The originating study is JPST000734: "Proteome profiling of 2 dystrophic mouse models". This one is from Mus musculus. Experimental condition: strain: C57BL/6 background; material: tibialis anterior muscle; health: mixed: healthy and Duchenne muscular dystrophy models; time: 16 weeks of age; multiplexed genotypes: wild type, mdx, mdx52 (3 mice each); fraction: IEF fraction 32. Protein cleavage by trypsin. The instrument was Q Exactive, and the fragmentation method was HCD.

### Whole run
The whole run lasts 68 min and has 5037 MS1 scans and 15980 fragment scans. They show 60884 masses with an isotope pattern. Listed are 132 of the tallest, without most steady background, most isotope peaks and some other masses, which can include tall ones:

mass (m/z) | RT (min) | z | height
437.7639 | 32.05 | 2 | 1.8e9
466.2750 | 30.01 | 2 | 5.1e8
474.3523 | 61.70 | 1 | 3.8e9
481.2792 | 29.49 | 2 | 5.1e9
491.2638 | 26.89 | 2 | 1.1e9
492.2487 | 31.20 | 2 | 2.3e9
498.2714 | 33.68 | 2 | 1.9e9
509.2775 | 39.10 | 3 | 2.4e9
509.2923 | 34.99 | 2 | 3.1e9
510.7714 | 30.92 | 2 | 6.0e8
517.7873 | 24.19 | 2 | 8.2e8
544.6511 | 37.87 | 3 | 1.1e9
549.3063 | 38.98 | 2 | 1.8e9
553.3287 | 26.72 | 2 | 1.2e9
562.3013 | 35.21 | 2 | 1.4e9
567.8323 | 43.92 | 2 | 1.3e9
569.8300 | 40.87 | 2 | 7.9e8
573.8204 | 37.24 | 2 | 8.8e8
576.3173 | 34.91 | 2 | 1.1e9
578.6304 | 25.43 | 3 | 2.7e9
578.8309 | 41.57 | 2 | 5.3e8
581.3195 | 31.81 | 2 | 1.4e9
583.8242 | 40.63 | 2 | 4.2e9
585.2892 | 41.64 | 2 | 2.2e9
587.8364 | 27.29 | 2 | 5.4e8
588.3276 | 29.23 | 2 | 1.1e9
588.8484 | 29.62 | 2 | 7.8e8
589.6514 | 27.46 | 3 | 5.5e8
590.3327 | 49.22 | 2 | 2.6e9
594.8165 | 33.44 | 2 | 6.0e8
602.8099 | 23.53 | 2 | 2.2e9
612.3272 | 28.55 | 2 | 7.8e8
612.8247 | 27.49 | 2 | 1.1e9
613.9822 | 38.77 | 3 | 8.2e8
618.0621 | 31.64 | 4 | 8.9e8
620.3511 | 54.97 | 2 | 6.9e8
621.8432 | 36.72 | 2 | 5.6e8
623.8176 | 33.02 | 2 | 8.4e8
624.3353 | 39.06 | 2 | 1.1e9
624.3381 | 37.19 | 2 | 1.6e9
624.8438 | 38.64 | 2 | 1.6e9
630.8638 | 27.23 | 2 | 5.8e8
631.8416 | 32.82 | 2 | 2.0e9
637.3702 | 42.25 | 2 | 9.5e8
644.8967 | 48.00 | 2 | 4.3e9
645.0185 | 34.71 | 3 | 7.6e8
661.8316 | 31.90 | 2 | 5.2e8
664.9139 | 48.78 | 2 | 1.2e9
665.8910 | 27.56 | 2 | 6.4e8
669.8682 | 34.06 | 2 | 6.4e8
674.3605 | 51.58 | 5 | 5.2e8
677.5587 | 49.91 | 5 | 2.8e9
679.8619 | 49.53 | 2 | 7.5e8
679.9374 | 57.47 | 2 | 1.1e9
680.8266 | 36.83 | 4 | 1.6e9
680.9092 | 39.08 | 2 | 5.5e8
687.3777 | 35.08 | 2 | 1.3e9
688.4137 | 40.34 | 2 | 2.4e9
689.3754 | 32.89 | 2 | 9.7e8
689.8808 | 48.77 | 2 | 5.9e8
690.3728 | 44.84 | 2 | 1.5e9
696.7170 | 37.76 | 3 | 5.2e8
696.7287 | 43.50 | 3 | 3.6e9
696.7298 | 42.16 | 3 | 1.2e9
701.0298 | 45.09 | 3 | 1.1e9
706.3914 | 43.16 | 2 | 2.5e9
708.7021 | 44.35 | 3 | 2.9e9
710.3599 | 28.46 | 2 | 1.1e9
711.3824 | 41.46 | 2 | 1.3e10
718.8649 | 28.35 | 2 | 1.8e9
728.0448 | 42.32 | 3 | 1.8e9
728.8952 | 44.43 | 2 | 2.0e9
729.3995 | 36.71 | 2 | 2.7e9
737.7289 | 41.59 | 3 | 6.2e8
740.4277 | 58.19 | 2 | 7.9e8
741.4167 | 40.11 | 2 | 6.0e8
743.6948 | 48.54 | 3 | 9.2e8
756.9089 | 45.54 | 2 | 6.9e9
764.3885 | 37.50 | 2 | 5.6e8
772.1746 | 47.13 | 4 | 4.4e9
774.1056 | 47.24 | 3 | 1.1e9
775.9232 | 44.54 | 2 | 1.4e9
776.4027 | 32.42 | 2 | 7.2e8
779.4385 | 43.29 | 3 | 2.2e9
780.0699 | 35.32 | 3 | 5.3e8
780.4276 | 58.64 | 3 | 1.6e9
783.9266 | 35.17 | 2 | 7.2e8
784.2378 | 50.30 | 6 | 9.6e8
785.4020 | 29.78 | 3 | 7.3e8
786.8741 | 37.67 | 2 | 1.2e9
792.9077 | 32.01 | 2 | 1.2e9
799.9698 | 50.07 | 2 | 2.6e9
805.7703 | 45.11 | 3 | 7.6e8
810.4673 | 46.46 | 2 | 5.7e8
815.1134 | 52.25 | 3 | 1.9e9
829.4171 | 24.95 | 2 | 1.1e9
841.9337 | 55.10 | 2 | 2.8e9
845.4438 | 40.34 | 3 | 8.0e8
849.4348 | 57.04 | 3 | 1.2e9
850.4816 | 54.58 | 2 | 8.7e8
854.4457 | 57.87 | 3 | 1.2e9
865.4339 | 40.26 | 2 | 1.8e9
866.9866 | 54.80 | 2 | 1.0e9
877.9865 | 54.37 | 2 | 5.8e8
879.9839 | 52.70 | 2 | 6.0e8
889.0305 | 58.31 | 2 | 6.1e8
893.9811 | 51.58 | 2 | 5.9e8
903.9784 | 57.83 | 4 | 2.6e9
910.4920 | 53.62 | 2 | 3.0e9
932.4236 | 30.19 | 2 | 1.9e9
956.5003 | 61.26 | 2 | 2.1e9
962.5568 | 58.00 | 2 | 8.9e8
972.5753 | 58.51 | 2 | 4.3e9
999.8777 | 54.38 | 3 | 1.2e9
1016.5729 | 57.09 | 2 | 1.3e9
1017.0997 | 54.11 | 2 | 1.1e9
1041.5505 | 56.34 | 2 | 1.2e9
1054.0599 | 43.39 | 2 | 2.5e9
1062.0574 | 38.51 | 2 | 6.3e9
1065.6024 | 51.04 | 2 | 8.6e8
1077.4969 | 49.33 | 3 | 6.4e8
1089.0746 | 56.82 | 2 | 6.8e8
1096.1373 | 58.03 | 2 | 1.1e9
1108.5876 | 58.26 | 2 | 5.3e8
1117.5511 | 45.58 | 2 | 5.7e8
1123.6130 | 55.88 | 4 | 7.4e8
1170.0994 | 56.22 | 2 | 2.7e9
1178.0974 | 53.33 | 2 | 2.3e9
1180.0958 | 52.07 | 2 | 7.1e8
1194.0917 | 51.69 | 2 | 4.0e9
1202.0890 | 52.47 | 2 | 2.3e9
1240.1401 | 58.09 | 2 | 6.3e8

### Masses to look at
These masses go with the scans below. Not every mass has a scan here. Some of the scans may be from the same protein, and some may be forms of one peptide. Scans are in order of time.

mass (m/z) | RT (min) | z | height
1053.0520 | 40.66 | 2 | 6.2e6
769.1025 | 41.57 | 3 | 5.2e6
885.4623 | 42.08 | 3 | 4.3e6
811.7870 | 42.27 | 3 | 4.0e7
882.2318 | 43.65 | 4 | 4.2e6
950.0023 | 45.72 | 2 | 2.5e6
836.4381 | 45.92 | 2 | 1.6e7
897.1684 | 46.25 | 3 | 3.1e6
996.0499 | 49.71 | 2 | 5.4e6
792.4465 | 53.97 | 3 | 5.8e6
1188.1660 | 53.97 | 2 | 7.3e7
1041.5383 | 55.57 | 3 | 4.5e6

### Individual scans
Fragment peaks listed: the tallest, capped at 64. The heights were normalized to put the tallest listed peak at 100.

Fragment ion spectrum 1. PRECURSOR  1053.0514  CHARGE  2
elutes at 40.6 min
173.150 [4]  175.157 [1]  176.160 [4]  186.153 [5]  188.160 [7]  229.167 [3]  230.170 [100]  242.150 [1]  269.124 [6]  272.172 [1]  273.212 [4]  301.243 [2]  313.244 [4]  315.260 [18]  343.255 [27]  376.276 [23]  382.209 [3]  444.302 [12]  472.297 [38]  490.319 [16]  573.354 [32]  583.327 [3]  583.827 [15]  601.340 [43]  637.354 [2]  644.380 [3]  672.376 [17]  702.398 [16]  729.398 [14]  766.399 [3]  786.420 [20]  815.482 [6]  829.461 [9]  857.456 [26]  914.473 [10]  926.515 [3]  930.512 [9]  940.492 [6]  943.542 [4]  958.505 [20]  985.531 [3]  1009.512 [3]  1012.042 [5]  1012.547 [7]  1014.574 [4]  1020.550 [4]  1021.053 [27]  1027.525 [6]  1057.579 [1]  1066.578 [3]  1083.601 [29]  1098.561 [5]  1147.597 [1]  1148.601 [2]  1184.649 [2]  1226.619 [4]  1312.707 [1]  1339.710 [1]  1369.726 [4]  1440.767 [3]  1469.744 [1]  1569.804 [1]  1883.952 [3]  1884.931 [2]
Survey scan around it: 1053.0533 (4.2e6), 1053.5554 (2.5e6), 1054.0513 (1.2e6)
Peak annotations: 230.170 [tag ion], 242.150 [internal QI], 269.124 [internal S(-h2o)AQ], 315.260 [a1], 343.255 [b1], 376.276 [y1], 382.209 [internal S(-h2o)AQI], 444.302 [a2], 472.297 [b2], 490.319 [y2], 573.354 [y3-CH4SO], 583.327 [b3-H2O], 601.340 [b3], 637.354 [y3], 644.380 [a4], 672.376 [b4], 702.398 [y4-CH4SO], 729.398 [b5], 766.399 [y4], 786.420 [b6], 815.482 [y5-CH4SO], 829.461 [a7], 857.456 [b7], 930.512 [a8], 940.492 [b8-H2O], 943.542 [y6-CH4SO], 958.505 [b8], 1009.512 [b9-H2O], 1014.574 [y7-CH4SO], 1021.053 [p-CH4SO 2+], 1027.525 [b9], 1083.601 [y8-CH4SO], 1098.561 [b10], 1147.597 [y8], 1148.601 [y8 13C], 1184.649 [y9-CH4SO], 1226.619 [b11], 1312.707 [y11-CH4SO], 1339.710 [b12], 1369.726 [y12-CH4SO], 1440.767 [y13-CH4SO], 1569.804 [y14-CH4SO]
Top candidate: (tmt)-LEEAGGATS(-h2o)AQIEM(ox)NK(tmt)
Match confidence: fairly high, 90%
Protein: Myosin-4 (Myh4, Q5SX39) (or a close relative)

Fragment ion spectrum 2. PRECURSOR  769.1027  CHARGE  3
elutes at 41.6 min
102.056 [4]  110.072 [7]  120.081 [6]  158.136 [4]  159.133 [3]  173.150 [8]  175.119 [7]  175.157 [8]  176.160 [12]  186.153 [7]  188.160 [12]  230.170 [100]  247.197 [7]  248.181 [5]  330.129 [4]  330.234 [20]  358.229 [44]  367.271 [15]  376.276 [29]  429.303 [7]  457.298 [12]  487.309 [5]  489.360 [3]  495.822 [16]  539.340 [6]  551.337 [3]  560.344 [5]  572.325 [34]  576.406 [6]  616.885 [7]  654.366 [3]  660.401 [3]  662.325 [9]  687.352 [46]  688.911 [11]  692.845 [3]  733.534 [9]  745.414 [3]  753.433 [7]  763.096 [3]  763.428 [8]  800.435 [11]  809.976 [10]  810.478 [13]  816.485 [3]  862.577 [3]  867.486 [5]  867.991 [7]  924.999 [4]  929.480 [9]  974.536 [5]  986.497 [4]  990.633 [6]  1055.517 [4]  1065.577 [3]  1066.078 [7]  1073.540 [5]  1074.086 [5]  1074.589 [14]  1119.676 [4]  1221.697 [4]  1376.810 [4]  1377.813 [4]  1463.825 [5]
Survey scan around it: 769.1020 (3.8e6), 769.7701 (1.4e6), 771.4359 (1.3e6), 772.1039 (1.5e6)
Peak annotations: 102.056 [immonium E], 230.170 [tag ion], 330.129 [internal VDD], 330.234 [a1], 358.229 [b1], 367.271 [y2 2+], 376.276 [y1], 429.303 [a2], 457.298 [b2], 487.309 [y4-NH3 2+], 495.822 [y4 2+], 551.337 [y5-H2O 2+], 560.344 [y5 2+], 572.325 [b3], 616.885 [y6 2+], 660.401 [y7 2+], 687.352 [b4], 688.911 [y8 2+], 733.534 [y2], 753.433 [y9 2+], 763.096 [p-H2O 3+], 763.428 [p-NH3 3+], 800.435 [b5], 809.976 [y10 2+], 810.478 [y10 2+ 13C], 862.577 [y3], 867.486 [y11 2+], 867.991 [y11 2+ 13C], 924.999 [y12 2+], 929.480 [b6], 974.536 [y13 2+], 986.497 [b7], 990.633 [y4], 1055.517 [b8-H2O], 1073.540 [b8], 1119.676 [y5], 1376.810 [y8], 1377.813 [y8 13C]
Top candidate: (tmt)-QVDDLEGSLEQEK(tmt)K(tmt)
Match confidence: high, 99%
Protein: Myosin-4 (Myh4, Q5SX39) (or a close relative)

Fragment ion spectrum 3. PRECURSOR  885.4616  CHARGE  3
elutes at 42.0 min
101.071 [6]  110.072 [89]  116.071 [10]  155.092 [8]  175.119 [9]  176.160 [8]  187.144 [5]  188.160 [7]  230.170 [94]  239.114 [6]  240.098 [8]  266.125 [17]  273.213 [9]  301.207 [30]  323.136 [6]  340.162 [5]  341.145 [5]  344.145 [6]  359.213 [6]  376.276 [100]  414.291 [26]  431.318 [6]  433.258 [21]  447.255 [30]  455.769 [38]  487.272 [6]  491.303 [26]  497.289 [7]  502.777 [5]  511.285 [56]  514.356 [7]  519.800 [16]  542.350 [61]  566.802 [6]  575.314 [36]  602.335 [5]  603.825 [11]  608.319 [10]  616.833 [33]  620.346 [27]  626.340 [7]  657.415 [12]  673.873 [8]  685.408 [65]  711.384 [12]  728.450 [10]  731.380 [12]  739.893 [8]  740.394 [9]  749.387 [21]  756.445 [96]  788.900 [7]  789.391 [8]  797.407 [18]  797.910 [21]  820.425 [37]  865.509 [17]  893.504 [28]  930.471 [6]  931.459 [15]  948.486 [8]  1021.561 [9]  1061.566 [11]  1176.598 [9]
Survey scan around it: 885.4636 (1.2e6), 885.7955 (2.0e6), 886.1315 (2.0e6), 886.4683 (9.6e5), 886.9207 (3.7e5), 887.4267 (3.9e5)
Peak annotations: 101.071 [immonium Q], 110.072 [immonium H], 230.170 [tag ion], 266.125 [internal HQ], 273.213 [a1], 301.207 [b1], 344.145 [internal LDD], 376.276 [y1], 414.291 [b2], 447.255 [b6 2+], 491.303 [y2], 502.777 [b7-NH3 2+], 511.285 [b7 2+], 514.356 [a3], 542.350 [b3], 566.802 [b8-NH3 2+], 575.314 [b8 2+], 602.335 [y3-H2O], 616.833 [b9-H2O 2+], 620.346 [y3], 657.415 [a4], 673.873 [b10-NH3 2+], 685.408 [b4], 728.450 [a5], 731.380 [y4-H2O], 739.893 [b11 2+], 740.394 [b11 2+ 13C], 749.387 [y4], 756.445 [b5], 788.900 [b12-NH3 2+], 797.407 [b12 2+], 797.910 [b12 2+ 13C], 820.425 [y5], 865.509 [a6], 893.504 [b6], 930.471 [y6-H2O], 931.459 [y6-NH3], 948.486 [y6], 1021.561 [b7], 1061.566 [y7], 1176.598 [y8]
Top candidate: (tmt)-ALQE(me)AHQQTLDDLQAEEDK(tmt)
Match confidence: fairly high, 90%
Protein: Myosin-4 (Myh4, Q5SX39) (or a close relative)

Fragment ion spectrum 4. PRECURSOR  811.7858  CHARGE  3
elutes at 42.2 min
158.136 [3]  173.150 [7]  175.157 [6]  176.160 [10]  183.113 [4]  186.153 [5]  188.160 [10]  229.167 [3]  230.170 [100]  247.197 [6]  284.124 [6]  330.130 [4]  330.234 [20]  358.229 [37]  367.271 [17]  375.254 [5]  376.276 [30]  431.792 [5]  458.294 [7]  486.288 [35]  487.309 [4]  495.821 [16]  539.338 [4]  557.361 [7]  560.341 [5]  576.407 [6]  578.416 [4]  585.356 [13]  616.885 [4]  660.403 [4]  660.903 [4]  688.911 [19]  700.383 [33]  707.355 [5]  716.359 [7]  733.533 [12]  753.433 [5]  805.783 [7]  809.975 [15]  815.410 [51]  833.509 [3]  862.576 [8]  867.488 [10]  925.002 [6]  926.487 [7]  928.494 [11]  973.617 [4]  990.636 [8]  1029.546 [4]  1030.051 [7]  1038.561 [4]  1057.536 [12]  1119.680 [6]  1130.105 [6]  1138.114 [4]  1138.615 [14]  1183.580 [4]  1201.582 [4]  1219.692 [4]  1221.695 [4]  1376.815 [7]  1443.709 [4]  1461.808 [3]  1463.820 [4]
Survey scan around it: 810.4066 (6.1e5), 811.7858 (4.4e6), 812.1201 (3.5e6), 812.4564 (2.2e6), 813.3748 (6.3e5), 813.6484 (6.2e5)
Compared with scan 2, this peptide measures about 128.05 Da heavier. The peaks in common include scan 2's y6 2+, y7 2+, y8, y8 2+, y9 2+, y10 2+, y11 2+ and y12 2+. Moved by the same mass: scan 2's b2 to 585.356 (b3 here), b3 to 700.383 (b4 here), b4 to 815.410 (b5 here), b5 to 928.494 (b6 here), b6 to 1057.536 (b7 here).
Peak annotations: 230.170 [tag ion], 330.130 [internal VDD], 330.234 [a1], 358.229 [b1], 367.271 [y2 2+], 376.276 [y1], 431.792 [y3 2+], 458.294 [a2], 486.288 [b2], 487.309 [y4-NH3 2+], 495.821 [y4 2+], 557.361 [a3], 560.341 [y5 2+], 585.356 [b3], 616.885 [y6 2+], 660.403 [y7 2+], 660.903 [y7 2+ 13C], 688.911 [y8 2+], 700.383 [b4], 733.533 [y2], 753.433 [y9 2+], 805.783 [p-H2O 3+], 809.975 [y10 2+], 815.410 [b5], 862.576 [y3], 867.488 [y11 2+], 925.002 [y12 2+], 928.494 [b6], 973.617 [y4-NH3], 990.636 [y4], 1029.546 [b14 2+], 1030.051 [y14-NH3 2+], 1038.561 [y14 2+], 1057.536 [b7], 1119.680 [y5], 1183.580 [b9-H2O], 1201.582 [b9], 1376.815 [y8], 1443.709 [b11]
Top candidate: (tmt)-QQVDDLEGSLEQEK(tmt)K(tmt)
Match confidence: high, 99%
Protein: Myosin-4 (Myh4, Q5SX39) (or a close relative)

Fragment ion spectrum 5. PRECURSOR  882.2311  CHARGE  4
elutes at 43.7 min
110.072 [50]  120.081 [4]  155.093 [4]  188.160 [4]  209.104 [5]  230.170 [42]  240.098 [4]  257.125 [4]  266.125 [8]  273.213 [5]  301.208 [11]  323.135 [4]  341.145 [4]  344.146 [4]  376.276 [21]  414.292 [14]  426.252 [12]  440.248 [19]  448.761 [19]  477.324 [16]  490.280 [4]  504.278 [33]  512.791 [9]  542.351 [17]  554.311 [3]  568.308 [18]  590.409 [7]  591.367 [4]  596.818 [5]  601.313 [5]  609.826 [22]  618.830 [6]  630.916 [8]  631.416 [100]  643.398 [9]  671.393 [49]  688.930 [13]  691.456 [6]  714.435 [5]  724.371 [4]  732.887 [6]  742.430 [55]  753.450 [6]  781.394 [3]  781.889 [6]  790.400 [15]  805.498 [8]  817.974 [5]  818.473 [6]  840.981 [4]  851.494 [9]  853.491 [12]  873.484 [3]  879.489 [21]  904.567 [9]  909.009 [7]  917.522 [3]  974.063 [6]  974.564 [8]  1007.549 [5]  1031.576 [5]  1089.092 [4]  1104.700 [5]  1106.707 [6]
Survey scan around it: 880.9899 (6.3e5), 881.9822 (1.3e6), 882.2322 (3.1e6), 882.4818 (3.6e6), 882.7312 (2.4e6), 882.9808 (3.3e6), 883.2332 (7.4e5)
Relative to scan 3, the neutral mass is about 871.53 Da heavier. The peaks in common include that scan's b1, b2, b3 and y1.
Peak annotations: 110.072 [immonium H], 209.104 [internal AH], 230.170 [tag ion], 257.125 [internal QQ], 266.125 [internal HQ], 273.213 [a1], 301.208 [b1], 344.146 [internal LDD], 376.276 [y1], 414.292 [b2], 440.248 [b6 2+], 477.324 [y2], 504.278 [b7 2+], 542.351 [b3], 568.308 [b8 2+], 590.409 [y3], 609.826 [b9-H2O 2+], 618.830 [b9 2+], 631.416 [y7 2+], 643.398 [a4], 671.393 [b4], 688.930 [y8 2+], 691.456 [y4], 714.435 [a5], 724.371 [b11-NH3 2+], 732.887 [b11 2+], 742.430 [b5], 753.450 [y9 2+], 781.394 [b12-H2O 2+], 781.889 [b12-NH3 2+], 790.400 [b12 2+], 805.498 [y5], 817.974 [y10 2+], 818.473 [y10 2+ 13C], 851.494 [a6], 853.491 [y11 2+], 879.489 [b6], 904.567 [y6], 909.009 [y12-NH3 2+], 917.522 [y12 2+], 974.063 [y13 2+], 974.564 [y13 2+ 13C], 1007.549 [b7], 1031.576 [y14 2+], 1089.092 [y15 2+]
Top candidate: (tmt)-ALQEAHQQTLDDLQAEEDK(tmt)VNTLTK(tmt)
Match confidence: high, 99%
Protein: Myosin-4 (Myh4, Q5SX39) (or a close relative)

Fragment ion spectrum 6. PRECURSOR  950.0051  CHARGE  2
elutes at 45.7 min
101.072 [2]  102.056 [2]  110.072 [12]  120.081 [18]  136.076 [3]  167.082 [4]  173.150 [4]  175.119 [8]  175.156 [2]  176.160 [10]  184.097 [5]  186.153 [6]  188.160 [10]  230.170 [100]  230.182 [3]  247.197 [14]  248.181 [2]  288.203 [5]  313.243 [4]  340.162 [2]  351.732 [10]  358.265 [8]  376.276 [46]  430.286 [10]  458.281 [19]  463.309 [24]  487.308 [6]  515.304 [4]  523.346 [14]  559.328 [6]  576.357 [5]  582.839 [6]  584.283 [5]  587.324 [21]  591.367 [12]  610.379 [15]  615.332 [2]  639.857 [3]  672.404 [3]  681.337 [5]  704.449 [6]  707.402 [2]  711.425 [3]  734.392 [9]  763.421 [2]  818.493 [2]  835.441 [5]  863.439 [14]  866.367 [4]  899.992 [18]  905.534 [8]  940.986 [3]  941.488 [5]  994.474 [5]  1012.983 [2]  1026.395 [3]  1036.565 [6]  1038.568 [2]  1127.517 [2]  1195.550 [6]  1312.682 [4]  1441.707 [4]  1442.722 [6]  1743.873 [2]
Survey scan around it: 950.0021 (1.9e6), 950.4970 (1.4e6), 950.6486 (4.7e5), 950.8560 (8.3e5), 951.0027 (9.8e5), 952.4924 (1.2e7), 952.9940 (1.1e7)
Peak annotations: 101.072 [immonium Q], 102.056 [immonium E], 120.081 [immonium F], 230.170 [tag ion], 358.265 [y1-H2O], 376.276 [y1], 430.286 [a1], 458.281 [b1], 463.309 [y2], 559.328 [a2], 587.324 [b2], 591.367 [y3], 704.449 [y4], 734.392 [b3], 818.493 [y5], 835.441 [a4], 863.439 [b4], 905.534 [y6], 940.986 [p-H2O 2+], 941.488 [p-NH3 2+], 994.474 [b5], 1036.565 [y7], 1195.550 [b7], 1312.682 [y9], 1441.707 [y10], 1442.722 [y10 13C]
Top candidate: (tmt)-K(succ)EFEMSNLQSK(tmt)
Match confidence: fairly high, 90%
Protein: Myosin-4 (Myh4, Q5SX39) (or a close relative)

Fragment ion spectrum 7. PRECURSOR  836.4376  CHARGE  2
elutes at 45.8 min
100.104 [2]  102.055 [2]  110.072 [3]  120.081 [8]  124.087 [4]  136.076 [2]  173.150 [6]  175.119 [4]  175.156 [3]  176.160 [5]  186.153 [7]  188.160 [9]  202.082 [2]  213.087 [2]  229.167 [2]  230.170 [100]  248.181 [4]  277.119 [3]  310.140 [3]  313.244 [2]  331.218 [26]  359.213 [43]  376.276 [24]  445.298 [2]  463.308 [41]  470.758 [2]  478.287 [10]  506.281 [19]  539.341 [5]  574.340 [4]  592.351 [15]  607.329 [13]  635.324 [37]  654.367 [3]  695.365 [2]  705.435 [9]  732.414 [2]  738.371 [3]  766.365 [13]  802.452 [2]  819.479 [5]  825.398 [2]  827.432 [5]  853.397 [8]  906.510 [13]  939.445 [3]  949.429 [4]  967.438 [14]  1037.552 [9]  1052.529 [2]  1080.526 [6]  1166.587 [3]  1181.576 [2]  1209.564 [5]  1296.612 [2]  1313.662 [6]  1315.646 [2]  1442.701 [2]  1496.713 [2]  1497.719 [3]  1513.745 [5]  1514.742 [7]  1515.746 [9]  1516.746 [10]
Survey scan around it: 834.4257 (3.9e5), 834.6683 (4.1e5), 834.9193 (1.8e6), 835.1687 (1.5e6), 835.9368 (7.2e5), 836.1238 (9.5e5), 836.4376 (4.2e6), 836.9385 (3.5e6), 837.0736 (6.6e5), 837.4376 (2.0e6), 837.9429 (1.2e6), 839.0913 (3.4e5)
Peak annotations: 102.055 [immonium E], 120.081 [immonium F], 202.082 [internal SN], 230.170 [tag ion], 277.119 [internal FE], 331.218 [a1], 359.213 [b1], 376.276 [y1], 445.298 [y2-H2O], 463.308 [y2], 478.287 [a2], 506.281 [b2], 574.340 [y3-H2O], 592.351 [y3], 607.329 [a3], 635.324 [b3], 705.435 [y4], 738.371 [a4], 766.365 [b4], 802.452 [y5-NH3], 819.479 [y5], 825.398 [a5], 827.432 [p-H2O 2+], 853.397 [b5], 906.510 [y6], 939.445 [a6], 949.429 [b6-H2O], 967.438 [b6], 1037.552 [y7], 1052.529 [a7], 1080.526 [b7], 1166.587 [y8], 1181.576 [a8], 1209.564 [b8], 1313.662 [y9]
Top candidate: (tmt)-EFEMSNLQ(deam)SK(tmt)
Match confidence: high, 99%
Protein: Myosin-4 (Myh4, Q5SX39) (or a close relative)

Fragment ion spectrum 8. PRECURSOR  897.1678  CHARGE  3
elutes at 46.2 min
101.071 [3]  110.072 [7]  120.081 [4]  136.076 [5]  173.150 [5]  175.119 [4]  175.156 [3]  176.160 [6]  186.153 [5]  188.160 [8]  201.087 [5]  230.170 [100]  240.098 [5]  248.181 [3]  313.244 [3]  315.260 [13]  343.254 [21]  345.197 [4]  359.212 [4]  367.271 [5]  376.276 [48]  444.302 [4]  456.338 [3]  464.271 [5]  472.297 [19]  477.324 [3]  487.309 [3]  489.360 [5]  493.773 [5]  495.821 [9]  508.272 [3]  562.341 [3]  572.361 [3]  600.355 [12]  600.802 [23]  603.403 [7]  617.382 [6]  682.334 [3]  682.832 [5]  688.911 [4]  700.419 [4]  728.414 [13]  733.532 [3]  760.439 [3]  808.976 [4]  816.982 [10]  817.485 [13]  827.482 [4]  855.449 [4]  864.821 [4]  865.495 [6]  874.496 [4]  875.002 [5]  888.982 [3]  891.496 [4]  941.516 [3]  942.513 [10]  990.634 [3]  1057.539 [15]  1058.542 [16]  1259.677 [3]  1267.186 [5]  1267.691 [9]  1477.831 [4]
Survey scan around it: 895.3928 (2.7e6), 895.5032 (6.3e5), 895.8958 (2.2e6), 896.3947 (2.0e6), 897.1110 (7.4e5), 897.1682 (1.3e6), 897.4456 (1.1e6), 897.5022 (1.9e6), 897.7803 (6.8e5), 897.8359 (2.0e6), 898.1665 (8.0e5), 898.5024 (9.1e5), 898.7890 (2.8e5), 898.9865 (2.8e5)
Against scan 4, the neutral mass is about 256.15 Da heavier. The peaks in common include scan 4's y1, y2, y2 2+, y4, y4 2+ and y8 2+.
Peak annotations: 101.071 [immonium Q], 230.170 [tag ion], 315.260 [a1], 343.254 [b1], 367.271 [y2 2+], 376.276 [y1], 444.302 [a2], 472.297 [b2], 487.309 [y4-NH3 2+], 495.821 [y4 2+], 572.361 [a3], 600.355 [b3], 688.911 [y8 2+], 700.419 [a4], 728.414 [b4], 733.532 [y2], 760.439 [y9 2+], 816.982 [y10 2+], 817.485 [y10 2+ 13C], 827.482 [b5], 865.495 [y11-H2O 2+], 874.496 [y11 2+], 875.002 [y11 2+ 13C], 891.496 [p-NH3 3+], 942.513 [b6], 990.634 [y4], 1057.539 [b7], 1058.542 [b7 13C]
Top candidate: (tmt)-LEQQVDDLE(me)GSLEQEK(tmt)K(tmt)
Match confidence: medium, 75%
Alternatives: (tmt)-LEQQVDDLEGSLE(me)QEK(tmt)K(tmt), very low, 10%
Too few site-determining ions to place the modification firmly.
Protein: Myosin-4 (Myh4, Q5SX39) (or a close relative)

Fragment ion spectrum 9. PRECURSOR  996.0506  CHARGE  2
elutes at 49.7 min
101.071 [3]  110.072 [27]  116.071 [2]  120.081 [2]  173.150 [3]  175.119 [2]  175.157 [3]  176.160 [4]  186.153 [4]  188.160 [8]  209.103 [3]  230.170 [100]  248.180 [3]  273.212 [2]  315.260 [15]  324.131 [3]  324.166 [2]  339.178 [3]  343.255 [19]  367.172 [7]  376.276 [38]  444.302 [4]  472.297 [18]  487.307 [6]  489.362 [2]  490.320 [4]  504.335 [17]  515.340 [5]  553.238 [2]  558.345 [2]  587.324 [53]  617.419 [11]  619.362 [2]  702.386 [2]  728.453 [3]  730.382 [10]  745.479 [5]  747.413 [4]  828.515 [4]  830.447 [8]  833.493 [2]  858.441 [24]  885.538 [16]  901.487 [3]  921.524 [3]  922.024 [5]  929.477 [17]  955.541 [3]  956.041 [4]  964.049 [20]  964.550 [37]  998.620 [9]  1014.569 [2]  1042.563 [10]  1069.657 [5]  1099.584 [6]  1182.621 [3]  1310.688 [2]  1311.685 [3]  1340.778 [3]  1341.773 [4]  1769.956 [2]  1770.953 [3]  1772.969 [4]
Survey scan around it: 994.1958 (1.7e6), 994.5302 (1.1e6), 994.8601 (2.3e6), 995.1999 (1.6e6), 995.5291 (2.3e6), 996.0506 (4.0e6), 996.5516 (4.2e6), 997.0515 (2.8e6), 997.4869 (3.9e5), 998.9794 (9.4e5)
Peak annotations: 101.071 [immonium Q], 230.170 [tag ion], 315.260 [a1], 343.255 [b1], 376.276 [y1], 444.302 [a2], 472.297 [b2], 487.307 [y2-NH3], 504.335 [y2], 587.324 [b3], 617.419 [y3], 702.386 [a4], 728.453 [y4-NH3], 730.382 [b4], 745.479 [y4], 828.515 [y5-CH4SO], 830.447 [a5], 858.441 [b5], 885.538 [y6-CH4SO], 901.487 [a6], 929.477 [b6], 964.049 [p-CH4SO 2+], 964.550 [p-CH4SO 2+ 13C], 998.620 [y7-CH4SO], 1014.569 [a7], 1042.563 [b7], 1069.657 [y8-CH4SO], 1099.584 [b8], 1182.621 [b9-CH4SO], 1310.688 [b10-CH4SO], 1311.685 [b10-CH4SO 13C], 1340.778 [y10-CH4SO], 1341.773 [y10-CH4SO 13C]
Top candidate: (tmt)-IEDE(me)QALGM(ox)QLQK(tmt)
Match confidence: fairly high, 90%
Protein: Myosin-4 (Myh4, Q5SX39) (or a close relative)

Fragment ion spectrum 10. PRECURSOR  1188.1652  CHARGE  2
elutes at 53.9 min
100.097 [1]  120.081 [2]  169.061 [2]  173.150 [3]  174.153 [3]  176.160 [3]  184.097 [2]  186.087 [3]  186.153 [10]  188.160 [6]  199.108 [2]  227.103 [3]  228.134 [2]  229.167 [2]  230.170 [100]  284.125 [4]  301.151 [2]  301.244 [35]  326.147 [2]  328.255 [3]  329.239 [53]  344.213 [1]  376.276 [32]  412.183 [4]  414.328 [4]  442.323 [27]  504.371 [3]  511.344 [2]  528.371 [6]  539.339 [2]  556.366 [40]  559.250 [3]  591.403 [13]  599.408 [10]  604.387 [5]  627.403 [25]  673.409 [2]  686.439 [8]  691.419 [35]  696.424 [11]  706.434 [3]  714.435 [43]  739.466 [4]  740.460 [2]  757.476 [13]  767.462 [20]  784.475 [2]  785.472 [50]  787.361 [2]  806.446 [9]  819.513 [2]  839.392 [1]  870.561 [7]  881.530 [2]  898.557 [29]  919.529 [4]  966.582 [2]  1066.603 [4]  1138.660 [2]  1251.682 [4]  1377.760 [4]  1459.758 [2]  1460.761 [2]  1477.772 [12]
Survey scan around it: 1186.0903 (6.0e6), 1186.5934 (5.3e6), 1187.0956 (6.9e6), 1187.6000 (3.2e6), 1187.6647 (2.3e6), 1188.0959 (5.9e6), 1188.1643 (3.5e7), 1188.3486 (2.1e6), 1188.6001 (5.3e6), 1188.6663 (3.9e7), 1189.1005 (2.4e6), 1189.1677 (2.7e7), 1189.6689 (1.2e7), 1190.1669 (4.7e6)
Peak annotations: 120.081 [immonium F], 186.087 [internal NA], 199.108 [internal PE-CO], 227.103 [internal PE], 228.134 [internal LN], 230.170 [tag ion], 284.125 [internal PEG], 301.244 [a1], 329.239 [b1], 376.276 [y1], 412.183 [internal PEGQ], 414.328 [a2], 442.323 [b2], 528.371 [a3], 539.339 [b3-NH3], 556.366 [b3], 559.250 [internal PEGQF], 599.408 [a4], 604.387 [y2], 627.403 [b4], 673.409 [y3-H2O], 686.439 [a5], 691.419 [y3], 696.424 [b5-H2O], 714.435 [b5], 757.476 [a6], 767.462 [b6-H2O], 785.472 [b6], 806.446 [y4], 870.561 [a7], 881.530 [b7-NH3], 898.557 [b7], 919.529 [y5], 1066.603 [y6], 1251.682 [y8], 1459.758 [y10-H2O], 1460.761 [y10-H2O 13C], 1477.772 [y10]
Top candidate: (tmt)-VLNASAIPEGQFIDSK(succ)K(tmt)
Match confidence: fairly high, 90%
Protein: Myosin-4 (Myh4, Q5SX39) (or a close relative)

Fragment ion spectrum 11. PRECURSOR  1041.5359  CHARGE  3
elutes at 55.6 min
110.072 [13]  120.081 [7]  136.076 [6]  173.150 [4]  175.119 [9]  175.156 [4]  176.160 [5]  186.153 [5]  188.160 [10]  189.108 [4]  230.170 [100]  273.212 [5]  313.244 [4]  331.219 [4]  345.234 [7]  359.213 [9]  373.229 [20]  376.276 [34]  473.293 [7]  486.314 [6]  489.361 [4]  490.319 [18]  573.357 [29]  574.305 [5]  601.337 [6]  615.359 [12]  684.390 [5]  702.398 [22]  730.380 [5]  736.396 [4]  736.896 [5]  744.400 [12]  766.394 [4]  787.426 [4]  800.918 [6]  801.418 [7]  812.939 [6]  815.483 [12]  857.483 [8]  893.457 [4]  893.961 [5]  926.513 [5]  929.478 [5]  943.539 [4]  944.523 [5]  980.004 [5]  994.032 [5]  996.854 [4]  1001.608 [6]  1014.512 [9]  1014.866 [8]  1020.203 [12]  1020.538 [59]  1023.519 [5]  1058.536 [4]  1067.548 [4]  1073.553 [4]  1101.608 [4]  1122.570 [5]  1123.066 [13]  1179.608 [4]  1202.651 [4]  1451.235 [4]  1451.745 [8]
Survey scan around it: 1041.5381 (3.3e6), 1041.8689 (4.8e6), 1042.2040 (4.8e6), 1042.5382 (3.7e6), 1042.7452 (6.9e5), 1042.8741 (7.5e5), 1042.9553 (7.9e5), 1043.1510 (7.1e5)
Compared with scan 1, the neutral mass is about 1017.50 Da heavier. The peaks in common include scan 1's y1, y2 and y4.
Peak annotations: 230.170 [tag ion], 345.234 [a1], 373.229 [b1], 376.276 [y1], 473.293 [y2-NH3], 486.314 [b2], 490.319 [y2], 573.357 [y3-CH4SO], 574.305 [y8-H2O 2+], 615.359 [b3], 702.398 [y4-CH4SO], 736.396 [b10 2+], 736.896 [b10 2+ 13C], 744.400 [b4], 766.394 [y4], 800.918 [b11 2+], 801.418 [b11 2+ 13C], 815.483 [y5-CH4SO], 857.483 [b5], 893.457 [b14 2+], 893.961 [b14 2+ 13C], 926.513 [b6-H2O], 943.539 [y6-CH4SO], 944.523 [b6], 1014.512 [b17-NH3 2+], 1020.203 [p-CH4SO 3+], 1058.536 [b18 2+], 1073.553 [b7], 1101.608 [y8-CH4SO], 1122.570 [b19 2+], 1123.066 [b19 2+ 13C], 1451.745 [y12]
Top candidate: (tmt)-E(me)LEEISERLEEAGGATSAQIEM(ox)NK(tmt)
Match confidence: fairly high, 85%
Protein: Myosin-4 (Myh4, Q5SX39) (or a close relative)

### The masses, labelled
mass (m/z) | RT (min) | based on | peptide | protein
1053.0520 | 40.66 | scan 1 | (tmt)-LEEAGGATS(-h2o)AQIEM(ox)NK(tmt) | Myh4 (or a close relative)
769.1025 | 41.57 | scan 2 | (tmt)-QVDDLEGSLEQEK(tmt)K(tmt) | Myh4 (or a close relative)
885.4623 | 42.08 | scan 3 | (tmt)-ALQE(me)AHQQTLDDLQAEEDK(tmt) | Myh4 (or a close relative)
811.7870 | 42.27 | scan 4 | (tmt)-QQVDDLEGSLEQEK(tmt)K(tmt) | Myh4 (or a close relative)
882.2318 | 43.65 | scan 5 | (tmt)-ALQEAHQQTLDDLQAEEDK(tmt)VNTLTK(tmt) | Myh4 (or a close relative)
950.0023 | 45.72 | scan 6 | (tmt)-K(succ)EFEMSNLQSK(tmt) | Myh4 (or a close relative)
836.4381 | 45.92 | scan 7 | (tmt)-EFEMSNLQ(deam)SK(tmt) | Myh4 (or a close relative)
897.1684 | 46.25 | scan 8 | (tmt)-LEQQVDDLE(me)GSLEQEK(tmt)K(tmt) (site uncertain) | Myh4 (or a close relative)
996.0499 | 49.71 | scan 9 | (tmt)-IEDE(me)QALGM(ox)QLQK(tmt) | Myh4 (or a close relative)
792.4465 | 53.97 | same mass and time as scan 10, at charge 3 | (tmt)-VLNASAIPEGQFIDSK(succ)K(tmt) | Myh4 (or a close relative)
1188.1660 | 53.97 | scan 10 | (tmt)-VLNASAIPEGQFIDSK(succ)K(tmt) | Myh4 (or a close relative)
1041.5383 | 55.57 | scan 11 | (tmt)-E(me)LEEISERLEEAGGATSAQIEM(ox)NK(tmt) | Myh4 (or a close relative)

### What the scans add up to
- Scans 1, 2, 3, 4, 5, 6, 7, 8, 9, 10 and 11: 11 peptides of Myosin-4 (Myh4, Q5SX39). These scans cover residues 728-744, 1002-1026, 1031-1047, 1087-1110 and 1146-1169 of its 1939 residues. Each could also come from a close relative.